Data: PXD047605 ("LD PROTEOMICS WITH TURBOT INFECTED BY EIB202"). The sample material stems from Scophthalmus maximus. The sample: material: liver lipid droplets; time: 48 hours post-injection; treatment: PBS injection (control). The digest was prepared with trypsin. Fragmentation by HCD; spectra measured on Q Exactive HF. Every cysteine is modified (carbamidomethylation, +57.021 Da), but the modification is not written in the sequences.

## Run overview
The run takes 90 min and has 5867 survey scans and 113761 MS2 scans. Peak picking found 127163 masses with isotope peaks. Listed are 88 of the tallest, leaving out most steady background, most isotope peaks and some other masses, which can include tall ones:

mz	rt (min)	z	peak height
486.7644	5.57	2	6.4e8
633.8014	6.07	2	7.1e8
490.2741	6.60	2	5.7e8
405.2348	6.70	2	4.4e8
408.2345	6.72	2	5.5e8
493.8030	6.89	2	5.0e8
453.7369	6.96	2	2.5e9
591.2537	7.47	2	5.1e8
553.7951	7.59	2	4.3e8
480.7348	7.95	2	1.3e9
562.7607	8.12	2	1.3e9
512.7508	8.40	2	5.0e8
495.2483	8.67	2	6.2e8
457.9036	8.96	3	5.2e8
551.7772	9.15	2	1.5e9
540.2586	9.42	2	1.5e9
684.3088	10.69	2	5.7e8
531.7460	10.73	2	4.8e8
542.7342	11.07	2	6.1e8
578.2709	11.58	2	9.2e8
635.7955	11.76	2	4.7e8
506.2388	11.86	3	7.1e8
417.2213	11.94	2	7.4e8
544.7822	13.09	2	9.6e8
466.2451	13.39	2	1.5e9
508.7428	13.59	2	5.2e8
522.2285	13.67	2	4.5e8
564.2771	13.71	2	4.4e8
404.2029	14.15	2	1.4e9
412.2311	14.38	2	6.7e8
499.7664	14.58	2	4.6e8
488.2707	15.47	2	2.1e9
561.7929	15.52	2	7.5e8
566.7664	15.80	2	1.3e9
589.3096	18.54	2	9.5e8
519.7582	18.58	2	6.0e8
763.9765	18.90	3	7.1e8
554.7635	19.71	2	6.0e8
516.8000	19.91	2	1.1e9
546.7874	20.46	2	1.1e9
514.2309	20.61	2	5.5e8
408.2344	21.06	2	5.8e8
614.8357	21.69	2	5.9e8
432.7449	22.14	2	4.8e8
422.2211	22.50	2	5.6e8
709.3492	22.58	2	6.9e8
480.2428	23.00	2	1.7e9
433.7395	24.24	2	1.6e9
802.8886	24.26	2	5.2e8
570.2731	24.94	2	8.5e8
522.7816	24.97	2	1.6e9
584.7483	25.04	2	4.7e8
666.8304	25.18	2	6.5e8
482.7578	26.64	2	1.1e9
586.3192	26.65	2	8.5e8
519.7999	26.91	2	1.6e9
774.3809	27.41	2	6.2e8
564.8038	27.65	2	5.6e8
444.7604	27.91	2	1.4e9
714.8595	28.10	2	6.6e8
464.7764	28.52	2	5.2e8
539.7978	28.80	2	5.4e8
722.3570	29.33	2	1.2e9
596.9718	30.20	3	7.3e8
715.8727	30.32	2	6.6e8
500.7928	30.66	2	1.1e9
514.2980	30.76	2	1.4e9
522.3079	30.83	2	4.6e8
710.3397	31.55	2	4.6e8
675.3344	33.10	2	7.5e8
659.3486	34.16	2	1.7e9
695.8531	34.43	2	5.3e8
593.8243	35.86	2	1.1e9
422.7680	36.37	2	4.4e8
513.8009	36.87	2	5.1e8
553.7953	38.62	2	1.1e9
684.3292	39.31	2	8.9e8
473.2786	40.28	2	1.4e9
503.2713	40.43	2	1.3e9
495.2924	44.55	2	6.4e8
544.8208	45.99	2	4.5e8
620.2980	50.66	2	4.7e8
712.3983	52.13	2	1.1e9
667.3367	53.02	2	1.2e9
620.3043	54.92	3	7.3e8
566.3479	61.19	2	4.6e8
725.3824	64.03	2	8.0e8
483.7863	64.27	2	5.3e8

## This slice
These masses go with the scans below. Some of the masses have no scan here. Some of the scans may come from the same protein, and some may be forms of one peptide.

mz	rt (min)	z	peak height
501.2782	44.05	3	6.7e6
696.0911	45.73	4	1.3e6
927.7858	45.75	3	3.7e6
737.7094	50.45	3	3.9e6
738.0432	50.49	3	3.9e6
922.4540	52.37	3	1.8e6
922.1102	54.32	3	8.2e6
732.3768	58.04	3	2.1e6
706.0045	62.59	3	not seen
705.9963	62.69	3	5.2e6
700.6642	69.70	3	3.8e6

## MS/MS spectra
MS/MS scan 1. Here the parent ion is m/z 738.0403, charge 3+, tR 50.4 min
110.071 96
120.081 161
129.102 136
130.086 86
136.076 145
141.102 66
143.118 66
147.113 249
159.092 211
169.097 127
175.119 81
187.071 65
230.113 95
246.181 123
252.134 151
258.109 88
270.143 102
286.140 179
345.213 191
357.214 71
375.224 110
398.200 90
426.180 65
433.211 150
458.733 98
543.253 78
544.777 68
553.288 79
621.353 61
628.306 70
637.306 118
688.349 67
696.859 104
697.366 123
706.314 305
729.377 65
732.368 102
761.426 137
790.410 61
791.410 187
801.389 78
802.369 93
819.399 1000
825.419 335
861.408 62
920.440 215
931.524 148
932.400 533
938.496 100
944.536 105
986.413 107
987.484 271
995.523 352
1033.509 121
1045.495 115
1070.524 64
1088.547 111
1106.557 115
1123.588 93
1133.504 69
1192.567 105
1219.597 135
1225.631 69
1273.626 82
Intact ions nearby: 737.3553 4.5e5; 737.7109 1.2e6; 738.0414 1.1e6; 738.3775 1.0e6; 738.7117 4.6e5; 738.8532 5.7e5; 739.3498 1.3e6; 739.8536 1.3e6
ID: QREEYLPATQGLGM[Oxidation]FVEVK at M+1
Confidence: high, 99%
Peak identities: 147.113 = y1, 246.181 = y2, 375.224 = y3, 621.353 = y5, 825.419 = y7, 938.496 = y8, 995.523 = y9, 1123.588 = y10, 696.859 = y13²⁺, 543.253 = b4, 706.314 = b5, 819.399 = b6, 458.733 = b7²⁺, 987.484 = b8, 1088.547 = b9, 544.777 = b9²⁺, 1273.626 = b11, 637.306 = b11²⁺, 129.102 = y1-H2O, 130.086 = y1-NH3, 357.214 = y3-H2O, 931.524 = y9-CH4SO, 1106.557 = y10-NH3, 553.288 = y10-H2O²⁺, 688.349 = y13-NH3²⁺, 1033.509 = y18-NH3²⁺, 801.389 = b6-H2O, 802.369 = b6-NH3, 1070.524 = b9-H2O, 628.306 = b11-H2O²⁺, 141.102 = internal PA-CO, 169.097 = internal PA, 230.113 = internal TQ, 252.134 = internal PAT-H2O, 270.143 = internal PAT, 398.200 = internal PATQ, 120.081 = immonium F, 136.076 = immonium Y, 697.366 = y13²⁺+i

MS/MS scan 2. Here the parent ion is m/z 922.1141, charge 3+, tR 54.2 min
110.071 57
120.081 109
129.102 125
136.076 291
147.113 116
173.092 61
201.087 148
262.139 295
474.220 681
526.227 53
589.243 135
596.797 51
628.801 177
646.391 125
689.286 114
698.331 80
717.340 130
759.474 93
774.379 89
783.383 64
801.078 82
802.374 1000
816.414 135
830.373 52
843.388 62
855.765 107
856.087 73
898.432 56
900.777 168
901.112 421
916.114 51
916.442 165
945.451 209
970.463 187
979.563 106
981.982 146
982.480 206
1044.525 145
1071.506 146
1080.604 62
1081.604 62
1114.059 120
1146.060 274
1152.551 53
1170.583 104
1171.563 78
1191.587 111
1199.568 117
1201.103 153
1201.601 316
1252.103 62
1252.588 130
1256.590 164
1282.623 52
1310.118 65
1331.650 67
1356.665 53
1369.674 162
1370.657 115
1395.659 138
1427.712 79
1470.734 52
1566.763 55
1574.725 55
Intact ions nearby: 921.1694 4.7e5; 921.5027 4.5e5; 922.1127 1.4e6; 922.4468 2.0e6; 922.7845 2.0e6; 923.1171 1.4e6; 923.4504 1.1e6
ID: [Gln->pyro-Glu]-QREEYLPATQGLGM[Oxidation]FVEVKDPDDK
Confidence: high, 99%
Peak identities: 147.113 = y1, 262.139 = y2, 474.220 = y4, 589.243 = y5, 717.340 = y6, 816.414 = y7, 945.451 = y8, 1044.525 = y9, 1191.587 = y10, 1395.659 = y12, 698.331 = y12²⁺, 783.383 = y14²⁺, 981.982 = y18²⁺, 526.227 = b4, 689.286 = b5, 802.374 = b6, 970.463 = b8, 1071.506 = b9, 1199.568 = b10, 1256.590 = b11, 628.801 = b11²⁺, 1369.674 = b12, 1146.060 = b20²⁺, 1252.103 = b22²⁺, 129.102 = y1-H2O, 1331.650 = y12-CH4SO, 774.379 = y14-H2O²⁺, 900.777 = parent-CH4SO³⁺, 916.114 = parent-H2O³⁺, 916.442 = parent-NH3³⁺, 173.092 = internal AT, 120.081 = immonium F, 136.076 = immonium Y, 901.112 = parent-CH4SO³⁺+i, 982.480 = y18²⁺+i

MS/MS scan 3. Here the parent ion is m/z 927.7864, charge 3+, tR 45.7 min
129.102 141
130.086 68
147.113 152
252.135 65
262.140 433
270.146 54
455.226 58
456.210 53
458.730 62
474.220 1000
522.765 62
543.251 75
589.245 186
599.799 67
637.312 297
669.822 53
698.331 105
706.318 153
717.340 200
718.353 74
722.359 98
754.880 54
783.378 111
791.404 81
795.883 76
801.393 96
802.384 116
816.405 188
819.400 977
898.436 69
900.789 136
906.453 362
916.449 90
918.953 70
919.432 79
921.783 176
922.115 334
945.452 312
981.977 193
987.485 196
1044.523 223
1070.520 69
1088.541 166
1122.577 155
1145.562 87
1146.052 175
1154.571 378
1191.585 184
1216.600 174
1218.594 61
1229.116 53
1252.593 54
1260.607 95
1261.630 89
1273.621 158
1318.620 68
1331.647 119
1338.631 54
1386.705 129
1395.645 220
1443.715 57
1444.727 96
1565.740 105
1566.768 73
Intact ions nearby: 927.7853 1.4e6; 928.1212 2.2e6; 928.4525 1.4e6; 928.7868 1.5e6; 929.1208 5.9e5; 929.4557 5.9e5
Relative to scan 2, the neutral mass is about 17.02 Da heavier. The peaks in common include scan 2's y7, y8, y9, y10, y12, y12²⁺, y14²⁺ and y18²⁺. Moved by the same mass: scan 2's b4 to 543.251, b5 to 706.318, b6 to 819.400, b8 to 987.485, b9 to 1088.541.
ID: QREEYLPATQGLGM[Oxidation]FVEVKDPDDK
Confidence: high, 98%
Peak identities: 147.113 = y1, 262.140 = y2, 474.220 = y4, 589.245 = y5, 717.340 = y6, 816.405 = y7, 945.452 = y8, 1044.523 = y9, 522.765 = y9²⁺, 1191.585 = y10, 1338.631 = y11, 669.822 = y11²⁺, 1395.645 = y12, 698.331 = y12²⁺, 754.880 = y13²⁺, 1565.740 = y14, 783.378 = y14²⁺, 981.977 = y18²⁺, 543.251 = b4, 706.318 = b5, 819.400 = b6, 916.449 = b7, 458.730 = b7²⁺, 987.485 = b8, 1088.541 = b9, 1216.600 = b10, 1273.621 = b11, 637.312 = b11²⁺, 1386.705 = b12, 1443.715 = b13, 722.359 = b13²⁺, 795.883 = b14²⁺, 918.953 = b16²⁺, 1154.571 = b20²⁺, 1260.607 = b22²⁺, 129.102 = y1-H2O, 130.086 = y1-NH3, 456.210 = y4-H2O, 1331.647 = y12-CH4SO, 1444.727 = y13-CH4SO, 1318.620 = y23-NH3²⁺, 801.393 = b6-H2O, 802.384 = b6-NH3, 898.436 = b7-H2O, 1070.520 = b9-H2O, 599.799 = b10-H2O²⁺, 1145.562 = b20-H2O²⁺, 1146.052 = b20-NH3²⁺, 791.404 = a6, 906.453 = parent-CH4SO³⁺, 921.783 = parent-H2O³⁺, 922.115 = parent-NH3³⁺, 252.135 = internal PAT-H2O, 270.146 = internal PAT, 455.226 = internal PATQG

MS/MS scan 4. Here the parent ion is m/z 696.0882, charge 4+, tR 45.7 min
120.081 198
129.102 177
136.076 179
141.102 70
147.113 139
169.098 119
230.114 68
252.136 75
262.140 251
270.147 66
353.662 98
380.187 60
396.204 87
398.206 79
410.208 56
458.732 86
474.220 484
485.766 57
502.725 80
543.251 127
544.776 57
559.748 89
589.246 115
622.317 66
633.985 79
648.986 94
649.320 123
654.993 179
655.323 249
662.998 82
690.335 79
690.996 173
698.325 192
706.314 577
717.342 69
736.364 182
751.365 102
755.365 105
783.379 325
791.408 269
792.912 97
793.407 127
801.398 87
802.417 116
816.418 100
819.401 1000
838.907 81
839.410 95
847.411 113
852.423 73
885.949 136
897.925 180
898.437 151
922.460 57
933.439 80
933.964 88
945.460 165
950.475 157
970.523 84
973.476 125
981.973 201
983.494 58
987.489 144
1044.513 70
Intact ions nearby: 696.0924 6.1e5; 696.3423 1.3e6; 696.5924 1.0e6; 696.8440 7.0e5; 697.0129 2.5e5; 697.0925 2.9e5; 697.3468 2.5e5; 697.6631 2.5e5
Same neutral mass as scan 3, in a different charge state and at about the same time. Recurring here: that scan's y5, y6, y7, y8, y9, y12²⁺, y14²⁺ and y18²⁺.
ID: QREEYLPATQGLGM[Oxidation]FVEVKDPDDK
Confidence: high, 99%
Peak identities: 147.113 = y1, 262.140 = y2, 474.220 = y4, 589.246 = y5, 717.342 = y6, 816.418 = y7, 945.460 = y8, 1044.513 = y9, 698.325 = y12²⁺, 783.379 = y14²⁺, 847.411 = y15²⁺, 897.925 = y16²⁺, 933.439 = y17²⁺, 981.973 = y18²⁺, 654.993 = y18³⁺, 543.251 = b4, 706.314 = b5, 353.662 = b5²⁺, 819.401 = b6, 410.208 = b6²⁺, 458.732 = b7²⁺, 987.489 = b8, 544.776 = b9²⁺, 129.102 = y1-H2O, 838.907 = y15-NH3²⁺, 973.476 = y18-NH3²⁺, 396.204 = b3-H2O, 801.398 = b6-H2O, 898.437 = b7-H2O, 791.408 = a6, 141.102 = internal PA-CO, 169.098 = internal PA, 230.114 = internal TQ, 252.136 = internal PAT-H2O, 270.147 = internal PAT, 398.206 = internal PATQ, 120.081 = immonium F, 136.076 = immonium Y, 655.323 = y18³⁺+i, 839.410 = y15-NH3²⁺+i

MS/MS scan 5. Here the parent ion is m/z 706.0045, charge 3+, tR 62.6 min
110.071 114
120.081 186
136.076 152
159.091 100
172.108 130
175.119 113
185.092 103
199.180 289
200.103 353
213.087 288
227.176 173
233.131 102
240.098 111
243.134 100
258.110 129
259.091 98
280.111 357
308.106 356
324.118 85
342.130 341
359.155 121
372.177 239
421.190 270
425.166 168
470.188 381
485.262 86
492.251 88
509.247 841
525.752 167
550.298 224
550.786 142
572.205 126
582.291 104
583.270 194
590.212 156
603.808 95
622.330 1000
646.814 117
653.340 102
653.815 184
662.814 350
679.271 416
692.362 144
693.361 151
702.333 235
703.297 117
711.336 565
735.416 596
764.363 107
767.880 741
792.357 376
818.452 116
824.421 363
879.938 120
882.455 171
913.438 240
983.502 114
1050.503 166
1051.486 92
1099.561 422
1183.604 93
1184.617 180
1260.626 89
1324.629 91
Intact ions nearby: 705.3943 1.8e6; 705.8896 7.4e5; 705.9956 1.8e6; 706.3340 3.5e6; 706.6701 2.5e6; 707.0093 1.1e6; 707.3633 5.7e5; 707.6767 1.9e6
ID: CFIEEIPDETM[Oxidation]IIGNYR
Confidence: fairly high, 90%
Peak identities: 175.119 = y1, 509.247 = y4, 622.330 = y5, 735.416 = y6, 882.455 = y7, 983.502 = y8, 492.251 = y8²⁺, 1324.629 = y11, 662.814 = y11²⁺, 308.106 = b2, 421.190 = b3, 679.271 = b5, 792.357 = b6, 818.452 = y7-CH4SO, 1260.626 = y11-CH4SO, 653.815 = y11-H2O²⁺, 280.111 = a2, 764.363 = a6, 324.118 = internal PDE-H2O, 342.130 = internal PDE, 372.177 = internal IEE, 485.262 = internal IEEI, 590.212 = internal PDETM[Oxidation], 703.297 = internal PDETM[Oxidation]I, 120.081 = immonium F, 136.076 = immonium Y

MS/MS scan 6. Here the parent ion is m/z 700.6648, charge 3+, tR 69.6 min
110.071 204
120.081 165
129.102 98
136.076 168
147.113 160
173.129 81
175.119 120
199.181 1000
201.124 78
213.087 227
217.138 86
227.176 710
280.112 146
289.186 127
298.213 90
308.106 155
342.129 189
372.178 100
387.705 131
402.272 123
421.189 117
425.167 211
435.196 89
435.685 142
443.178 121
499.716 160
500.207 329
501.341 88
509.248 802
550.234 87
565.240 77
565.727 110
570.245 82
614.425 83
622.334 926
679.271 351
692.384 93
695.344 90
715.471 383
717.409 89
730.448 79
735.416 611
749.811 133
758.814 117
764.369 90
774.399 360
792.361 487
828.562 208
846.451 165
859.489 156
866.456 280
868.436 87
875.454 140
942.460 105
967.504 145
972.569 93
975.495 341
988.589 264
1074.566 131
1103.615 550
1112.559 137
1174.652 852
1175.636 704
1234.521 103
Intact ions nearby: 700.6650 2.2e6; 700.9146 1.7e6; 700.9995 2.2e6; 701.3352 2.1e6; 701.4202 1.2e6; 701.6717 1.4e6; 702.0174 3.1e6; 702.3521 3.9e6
Compared with scan 5, this peptide measures about 16.02 Da lighter. Shared peaks include scan 5's b2, b3, b5, b6, y1, y4, y5 and y6. Shifted by that mass: that scan's y8 to 967.504.
ID: CFIEEIPDETMIIGNYR
Confidence: high, 99%
Peak identities: 175.119 = y1, 509.248 = y4, 622.334 = y5, 735.416 = y6, 866.456 = y7, 967.504 = y8, 308.106 = b2, 421.189 = b3, 550.234 = b4, 679.271 = b5, 792.361 = b6, 1234.521 = b10, 435.196 = y3-NH3, 280.112 = a2, 764.369 = a6, 342.129 = internal PDE, 372.178 = internal IEE, 443.178 = internal PDET, 120.081 = immonium F, 136.076 = immonium Y
Likely interfering peptide: LLADCLTIVIAAK [z=2] - 147.113 = y1, 227.176 = b2, 289.186 = y3, 298.213 = b3, 402.272 = y4, 501.341 = y5, 614.425 = y6, 715.471 = y7, 828.562 = y8, 988.589 = y9, 1103.615 = y10, 1174.652 = y11

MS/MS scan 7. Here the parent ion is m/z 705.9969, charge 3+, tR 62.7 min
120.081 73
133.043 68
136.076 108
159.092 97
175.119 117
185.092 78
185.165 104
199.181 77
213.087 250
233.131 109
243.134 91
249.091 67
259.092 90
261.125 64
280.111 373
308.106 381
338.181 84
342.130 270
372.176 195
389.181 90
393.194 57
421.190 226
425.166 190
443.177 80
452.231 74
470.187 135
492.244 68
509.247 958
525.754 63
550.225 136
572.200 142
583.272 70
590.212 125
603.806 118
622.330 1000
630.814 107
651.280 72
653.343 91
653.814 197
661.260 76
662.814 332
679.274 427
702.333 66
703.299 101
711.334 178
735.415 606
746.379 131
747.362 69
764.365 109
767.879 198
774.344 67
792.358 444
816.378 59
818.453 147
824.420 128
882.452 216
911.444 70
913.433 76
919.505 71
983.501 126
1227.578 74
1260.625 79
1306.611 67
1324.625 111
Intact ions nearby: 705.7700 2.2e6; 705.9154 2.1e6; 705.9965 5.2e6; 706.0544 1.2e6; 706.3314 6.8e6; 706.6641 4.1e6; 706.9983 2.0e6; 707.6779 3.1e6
The same precursor as scan 5 and at about the same time. The peaks in common include scan 5's y1, y4, y5, y6, y7, y8, y11 and y11²⁺.
ID: CFIEEIPDETM[Oxidation]IIGNYR
Confidence: high, 99%
Peak identities: 175.119 = y1, 338.181 = y2, 452.231 = y3, 509.247 = y4, 622.330 = y5, 735.415 = y6, 882.452 = y7, 983.501 = y8, 1227.578 = y10, 1324.625 = y11, 662.814 = y11²⁺, 308.106 = b2, 421.190 = b3, 550.225 = b4, 679.274 = b5, 792.358 = b6, 818.453 = y7-CH4SO, 919.505 = y8-CH4SO, 1260.625 = y11-CH4SO, 1306.611 = y11-H2O, 630.814 = y11-CH4SO²⁺, 653.814 = y11-H2O²⁺, 661.260 = b5-H2O, 774.344 = b6-H2O, 133.043 = a1, 280.111 = a2, 393.194 = a3, 651.280 = a5, 764.365 = a6, 185.092 = internal PD-CO, 213.087 = internal PD, 233.131 = internal M[Oxidation]I-CO, 243.134 = internal IE, 249.091 = internal TM[Oxidation], 259.092 = internal EE, 261.125 = internal M[Oxidation]I, 342.130 = internal PDE, 372.176 = internal IEE, 443.177 = internal PDET, 590.212 = internal PDETM[Oxidation], 703.299 = internal PDETM[Oxidation]I, 120.081 = immonium F, 136.076 = immonium Y

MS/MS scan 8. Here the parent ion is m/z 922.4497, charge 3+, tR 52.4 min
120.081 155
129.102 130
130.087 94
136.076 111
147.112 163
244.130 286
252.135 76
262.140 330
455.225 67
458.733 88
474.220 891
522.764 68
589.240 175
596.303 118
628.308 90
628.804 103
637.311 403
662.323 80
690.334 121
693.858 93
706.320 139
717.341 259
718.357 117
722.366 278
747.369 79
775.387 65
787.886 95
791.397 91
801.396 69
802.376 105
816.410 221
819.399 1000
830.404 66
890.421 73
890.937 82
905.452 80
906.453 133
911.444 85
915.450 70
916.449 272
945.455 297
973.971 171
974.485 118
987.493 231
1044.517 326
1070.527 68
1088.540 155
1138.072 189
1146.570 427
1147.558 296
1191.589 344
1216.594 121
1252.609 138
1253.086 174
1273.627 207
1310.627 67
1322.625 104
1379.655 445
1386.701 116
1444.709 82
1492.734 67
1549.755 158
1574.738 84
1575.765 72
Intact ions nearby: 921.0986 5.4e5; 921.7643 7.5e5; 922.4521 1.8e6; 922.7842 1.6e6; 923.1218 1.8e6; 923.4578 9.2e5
Compared with scan 4, the neutral mass is about 16.00 Da lighter. Recurring here: scan 4's y1, y2, y4, y5, y6, y7, y8 and y9. Shifted by that mass, divided by the ion's charge: that scan's y12²⁺ to 690.334, y14²⁺ to 775.387, y18²⁺ to 973.971.
ID: QREEYLPATQGLGMFVEVKDPDDK
Confidence: high, 98%
Peak identities: 147.112 = y1, 262.140 = y2, 474.220 = y4, 589.240 = y5, 717.341 = y6, 816.410 = y7, 945.455 = y8, 1044.517 = y9, 522.764 = y9²⁺, 1191.589 = y10, 596.303 = y10²⁺, 1322.625 = y11, 1379.655 = y12, 690.334 = y12²⁺, 1492.734 = y13, 1549.755 = y14, 775.387 = y14²⁺, 973.971 = y18²⁺, 706.320 = b5, 819.399 = b6, 916.449 = b7, 458.733 = b7²⁺, 987.493 = b8, 1088.540 = b9, 1216.594 = b10, 1273.627 = b11, 637.311 = b11²⁺, 1386.701 = b12, 693.858 = b12²⁺, 722.366 = b13²⁺, 787.886 = b14²⁺, 1146.570 = b20²⁺, 1252.609 = b22²⁺, 129.102 = y1-H2O, 130.087 = y1-NH3, 244.130 = y2-H2O, 830.404 = y15-H2O²⁺, 1310.627 = y23-NH3²⁺, 801.396 = b6-H2O, 802.376 = b6-NH3, 1070.527 = b9-H2O, 628.308 = b11-H2O²⁺, 628.804 = b11-NH3²⁺, 1138.072 = b20-NH3²⁺, 455.225 = internal PATQG, 120.081 = immonium F, 136.076 = immonium Y

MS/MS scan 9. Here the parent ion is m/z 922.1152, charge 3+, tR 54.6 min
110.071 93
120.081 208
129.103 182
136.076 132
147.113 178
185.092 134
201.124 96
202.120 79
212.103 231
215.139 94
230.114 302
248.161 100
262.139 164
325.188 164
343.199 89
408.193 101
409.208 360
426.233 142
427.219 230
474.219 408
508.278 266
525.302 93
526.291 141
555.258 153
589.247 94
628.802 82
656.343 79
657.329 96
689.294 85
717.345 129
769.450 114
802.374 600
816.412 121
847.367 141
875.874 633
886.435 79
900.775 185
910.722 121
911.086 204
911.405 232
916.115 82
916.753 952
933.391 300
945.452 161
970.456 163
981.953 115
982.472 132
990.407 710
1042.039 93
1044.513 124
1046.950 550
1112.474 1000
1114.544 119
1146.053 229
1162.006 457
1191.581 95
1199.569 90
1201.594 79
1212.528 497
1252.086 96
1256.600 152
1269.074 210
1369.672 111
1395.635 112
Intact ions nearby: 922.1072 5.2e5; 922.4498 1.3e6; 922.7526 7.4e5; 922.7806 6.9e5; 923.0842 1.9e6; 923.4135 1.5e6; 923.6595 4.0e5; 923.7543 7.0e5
The same precursor as scan 2 and at about the same time. Recurring here: that scan's y4, y5, y6, y7, y8, y9, y10 and y12.
ID: [Gln->pyro-Glu]-QREEYLPATQGLGM[Oxidation]FVEVKDPDDK
Confidence: fairly high, 90%
Peak identities: 147.113 = y1, 262.139 = y2, 474.219 = y4, 589.247 = y5, 717.345 = y6, 816.412 = y7, 945.452 = y8, 1044.513 = y9, 1191.581 = y10, 1395.635 = y12, 689.294 = b5, 802.374 = b6, 970.456 = b8, 1199.569 = b10, 1256.600 = b11, 628.802 = b11²⁺, 1369.672 = b12, 1146.053 = b20²⁺, 1252.086 = b22²⁺, 129.103 = y1-H2O, 900.775 = parent-CH4SO³⁺, 916.115 = parent-H2O³⁺, 343.199 = internal VKD, 120.081 = immonium F, 136.076 = immonium Y

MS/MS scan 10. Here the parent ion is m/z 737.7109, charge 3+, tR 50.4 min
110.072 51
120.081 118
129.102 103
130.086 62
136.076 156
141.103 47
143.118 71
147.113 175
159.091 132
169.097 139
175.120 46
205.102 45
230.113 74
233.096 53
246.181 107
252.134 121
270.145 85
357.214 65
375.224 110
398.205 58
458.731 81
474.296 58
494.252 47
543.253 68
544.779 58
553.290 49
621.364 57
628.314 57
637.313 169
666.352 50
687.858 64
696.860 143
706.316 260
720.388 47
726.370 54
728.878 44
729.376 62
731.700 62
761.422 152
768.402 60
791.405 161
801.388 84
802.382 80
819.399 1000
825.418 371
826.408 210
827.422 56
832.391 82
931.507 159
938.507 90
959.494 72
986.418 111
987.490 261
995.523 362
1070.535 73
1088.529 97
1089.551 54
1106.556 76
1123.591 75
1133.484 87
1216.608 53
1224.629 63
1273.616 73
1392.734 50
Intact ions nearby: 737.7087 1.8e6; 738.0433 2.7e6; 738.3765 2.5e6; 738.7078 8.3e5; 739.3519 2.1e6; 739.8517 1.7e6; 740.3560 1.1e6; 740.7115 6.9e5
Against scan 4, the neutral mass is about 570.21 Da lighter. The peaks in common include scan 4's b4, b5, b6, b7²⁺, b8, b9²⁺ and y1. Moved by the same mass, divided by the ion's charge: scan 4's y9 to 474.296 (y4 here), y18²⁺ to 696.860 (y13²⁺ here).
ID: QREEYLPATQGLGM[Oxidation]FVEVK
Confidence: high, 99%
Peak identities: 147.113 = y1, 246.181 = y2, 375.224 = y3, 474.296 = y4, 621.364 = y5, 768.402 = y6, 825.418 = y7, 938.507 = y8, 995.523 = y9, 1123.591 = y10, 1224.629 = y11, 1392.734 = y13, 696.860 = y13²⁺, 543.253 = b4, 706.316 = b5, 819.399 = b6, 458.731 = b7²⁺, 987.490 = b8, 494.252 = b8²⁺, 1088.529 = b9, 544.779 = b9²⁺, 1216.608 = b10, 1273.616 = b11, 637.313 = b11²⁺, 129.102 = y1-H2O, 130.086 = y1-NH3, 357.214 = y3-H2O, 761.422 = y7-CH4SO, 1106.556 = y10-NH3, 553.290 = y10-H2O²⁺, 687.858 = y13-H2O²⁺, 801.388 = b6-H2O, 802.382 = b6-NH3, 1070.535 = b9-H2O, 628.314 = b11-H2O²⁺, 791.405 = a6, 959.494 = a8, 731.700 = parent-H2O³⁺, 141.103 = internal PA-CO, 169.097 = internal PA, 230.113 = internal TQ, 252.134 = internal PAT-H2O, 270.145 = internal PAT, 398.205 = internal PATQ, 120.081 = immonium F, 136.076 = immonium Y

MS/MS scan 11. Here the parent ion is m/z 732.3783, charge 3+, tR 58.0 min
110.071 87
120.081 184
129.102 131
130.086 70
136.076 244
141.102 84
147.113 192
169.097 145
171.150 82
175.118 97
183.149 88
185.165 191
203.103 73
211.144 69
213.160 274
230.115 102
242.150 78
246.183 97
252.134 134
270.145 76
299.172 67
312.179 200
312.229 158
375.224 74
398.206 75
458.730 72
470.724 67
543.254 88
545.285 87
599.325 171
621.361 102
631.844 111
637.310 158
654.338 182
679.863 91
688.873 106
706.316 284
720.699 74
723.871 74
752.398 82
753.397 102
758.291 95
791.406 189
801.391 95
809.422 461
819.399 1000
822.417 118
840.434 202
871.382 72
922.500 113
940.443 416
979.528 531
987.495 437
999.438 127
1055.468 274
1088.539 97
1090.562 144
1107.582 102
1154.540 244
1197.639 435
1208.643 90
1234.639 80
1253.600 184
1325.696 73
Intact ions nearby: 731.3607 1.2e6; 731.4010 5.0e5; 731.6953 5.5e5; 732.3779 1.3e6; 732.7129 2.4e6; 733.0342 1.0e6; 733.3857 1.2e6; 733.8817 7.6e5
Relative to scan 10, this peptide measures about 16.00 Da lighter. Recurring here: scan 10's b7²⁺, b8, b9, b11²⁺, y1, y2, y3 and y5. Shifted by that mass: scan 10's y6 to 752.398, y7 to 809.422, y8 to 922.500, y9 to 979.528, y10 to 1107.582.
ID: QREEYLPATQGLGMFVEVK
Confidence: high, 99%
Peak identities: 147.113 = y1, 246.183 = y2, 375.224 = y3, 621.361 = y5, 752.398 = y6, 809.422 = y7, 922.500 = y8, 979.528 = y9, 1107.582 = y10, 1208.643 = y11, 688.873 = y13²⁺, 543.254 = b4, 706.316 = b5, 819.399 = b6, 458.730 = b7²⁺, 987.495 = b8, 1088.539 = b9, 637.310 = b11²⁺, 129.102 = y1-H2O, 130.086 = y1-NH3, 791.406 = y7-H2O, 1090.562 = y10-NH3, 545.285 = y10-H2O²⁺, 679.863 = y13-H2O²⁺, 801.391 = b6-H2O, 141.102 = internal PA-CO, 169.097 = internal PA, 183.149 = internal LP-CO, 211.144 = internal LP, 230.115 = internal TQ, 252.134 = internal PAT-H2O, 270.145 = internal PAT, 299.172 = internal QGL, 398.206 = internal PATQ, 120.081 = immonium F, 136.076 = immonium Y

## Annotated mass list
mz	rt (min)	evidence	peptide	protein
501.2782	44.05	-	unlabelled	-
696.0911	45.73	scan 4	QREEYLPATQGLGM[Oxidation]FVEVKDPDDK	tmed9
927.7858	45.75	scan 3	QREEYLPATQGLGM[Oxidation]FVEVKDPDDK	tmed9
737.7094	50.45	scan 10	QREEYLPATQGLGM[Oxidation]FVEVK	tmed9
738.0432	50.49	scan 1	QREEYLPATQGLGM[Oxidation]FVEVK at M+1	tmed9
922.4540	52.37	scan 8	QREEYLPATQGLGMFVEVKDPDDK	tmed9
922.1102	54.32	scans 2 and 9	[Gln->pyro-Glu]-QREEYLPATQGLGM[Oxidation]FVEVKDPDDK	tmed9
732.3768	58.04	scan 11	QREEYLPATQGLGMFVEVK	tmed9
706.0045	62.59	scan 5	CFIEEIPDETM[Oxidation]IIGNYR	tmed9
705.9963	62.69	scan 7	CFIEEIPDETM[Oxidation]IIGNYR	tmed9
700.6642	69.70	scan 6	CFIEEIPDETMIIGNYR	tmed9

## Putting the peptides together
- Scans 1, 2, 3, 4, 5, 6, 7, 8, 9, 10 and 11: 3 peptides of TMED9 HSGP25L2G (tmed9, A0A2U9C509). These scans cover residues 78-94 and 101-124 of its 264 residues.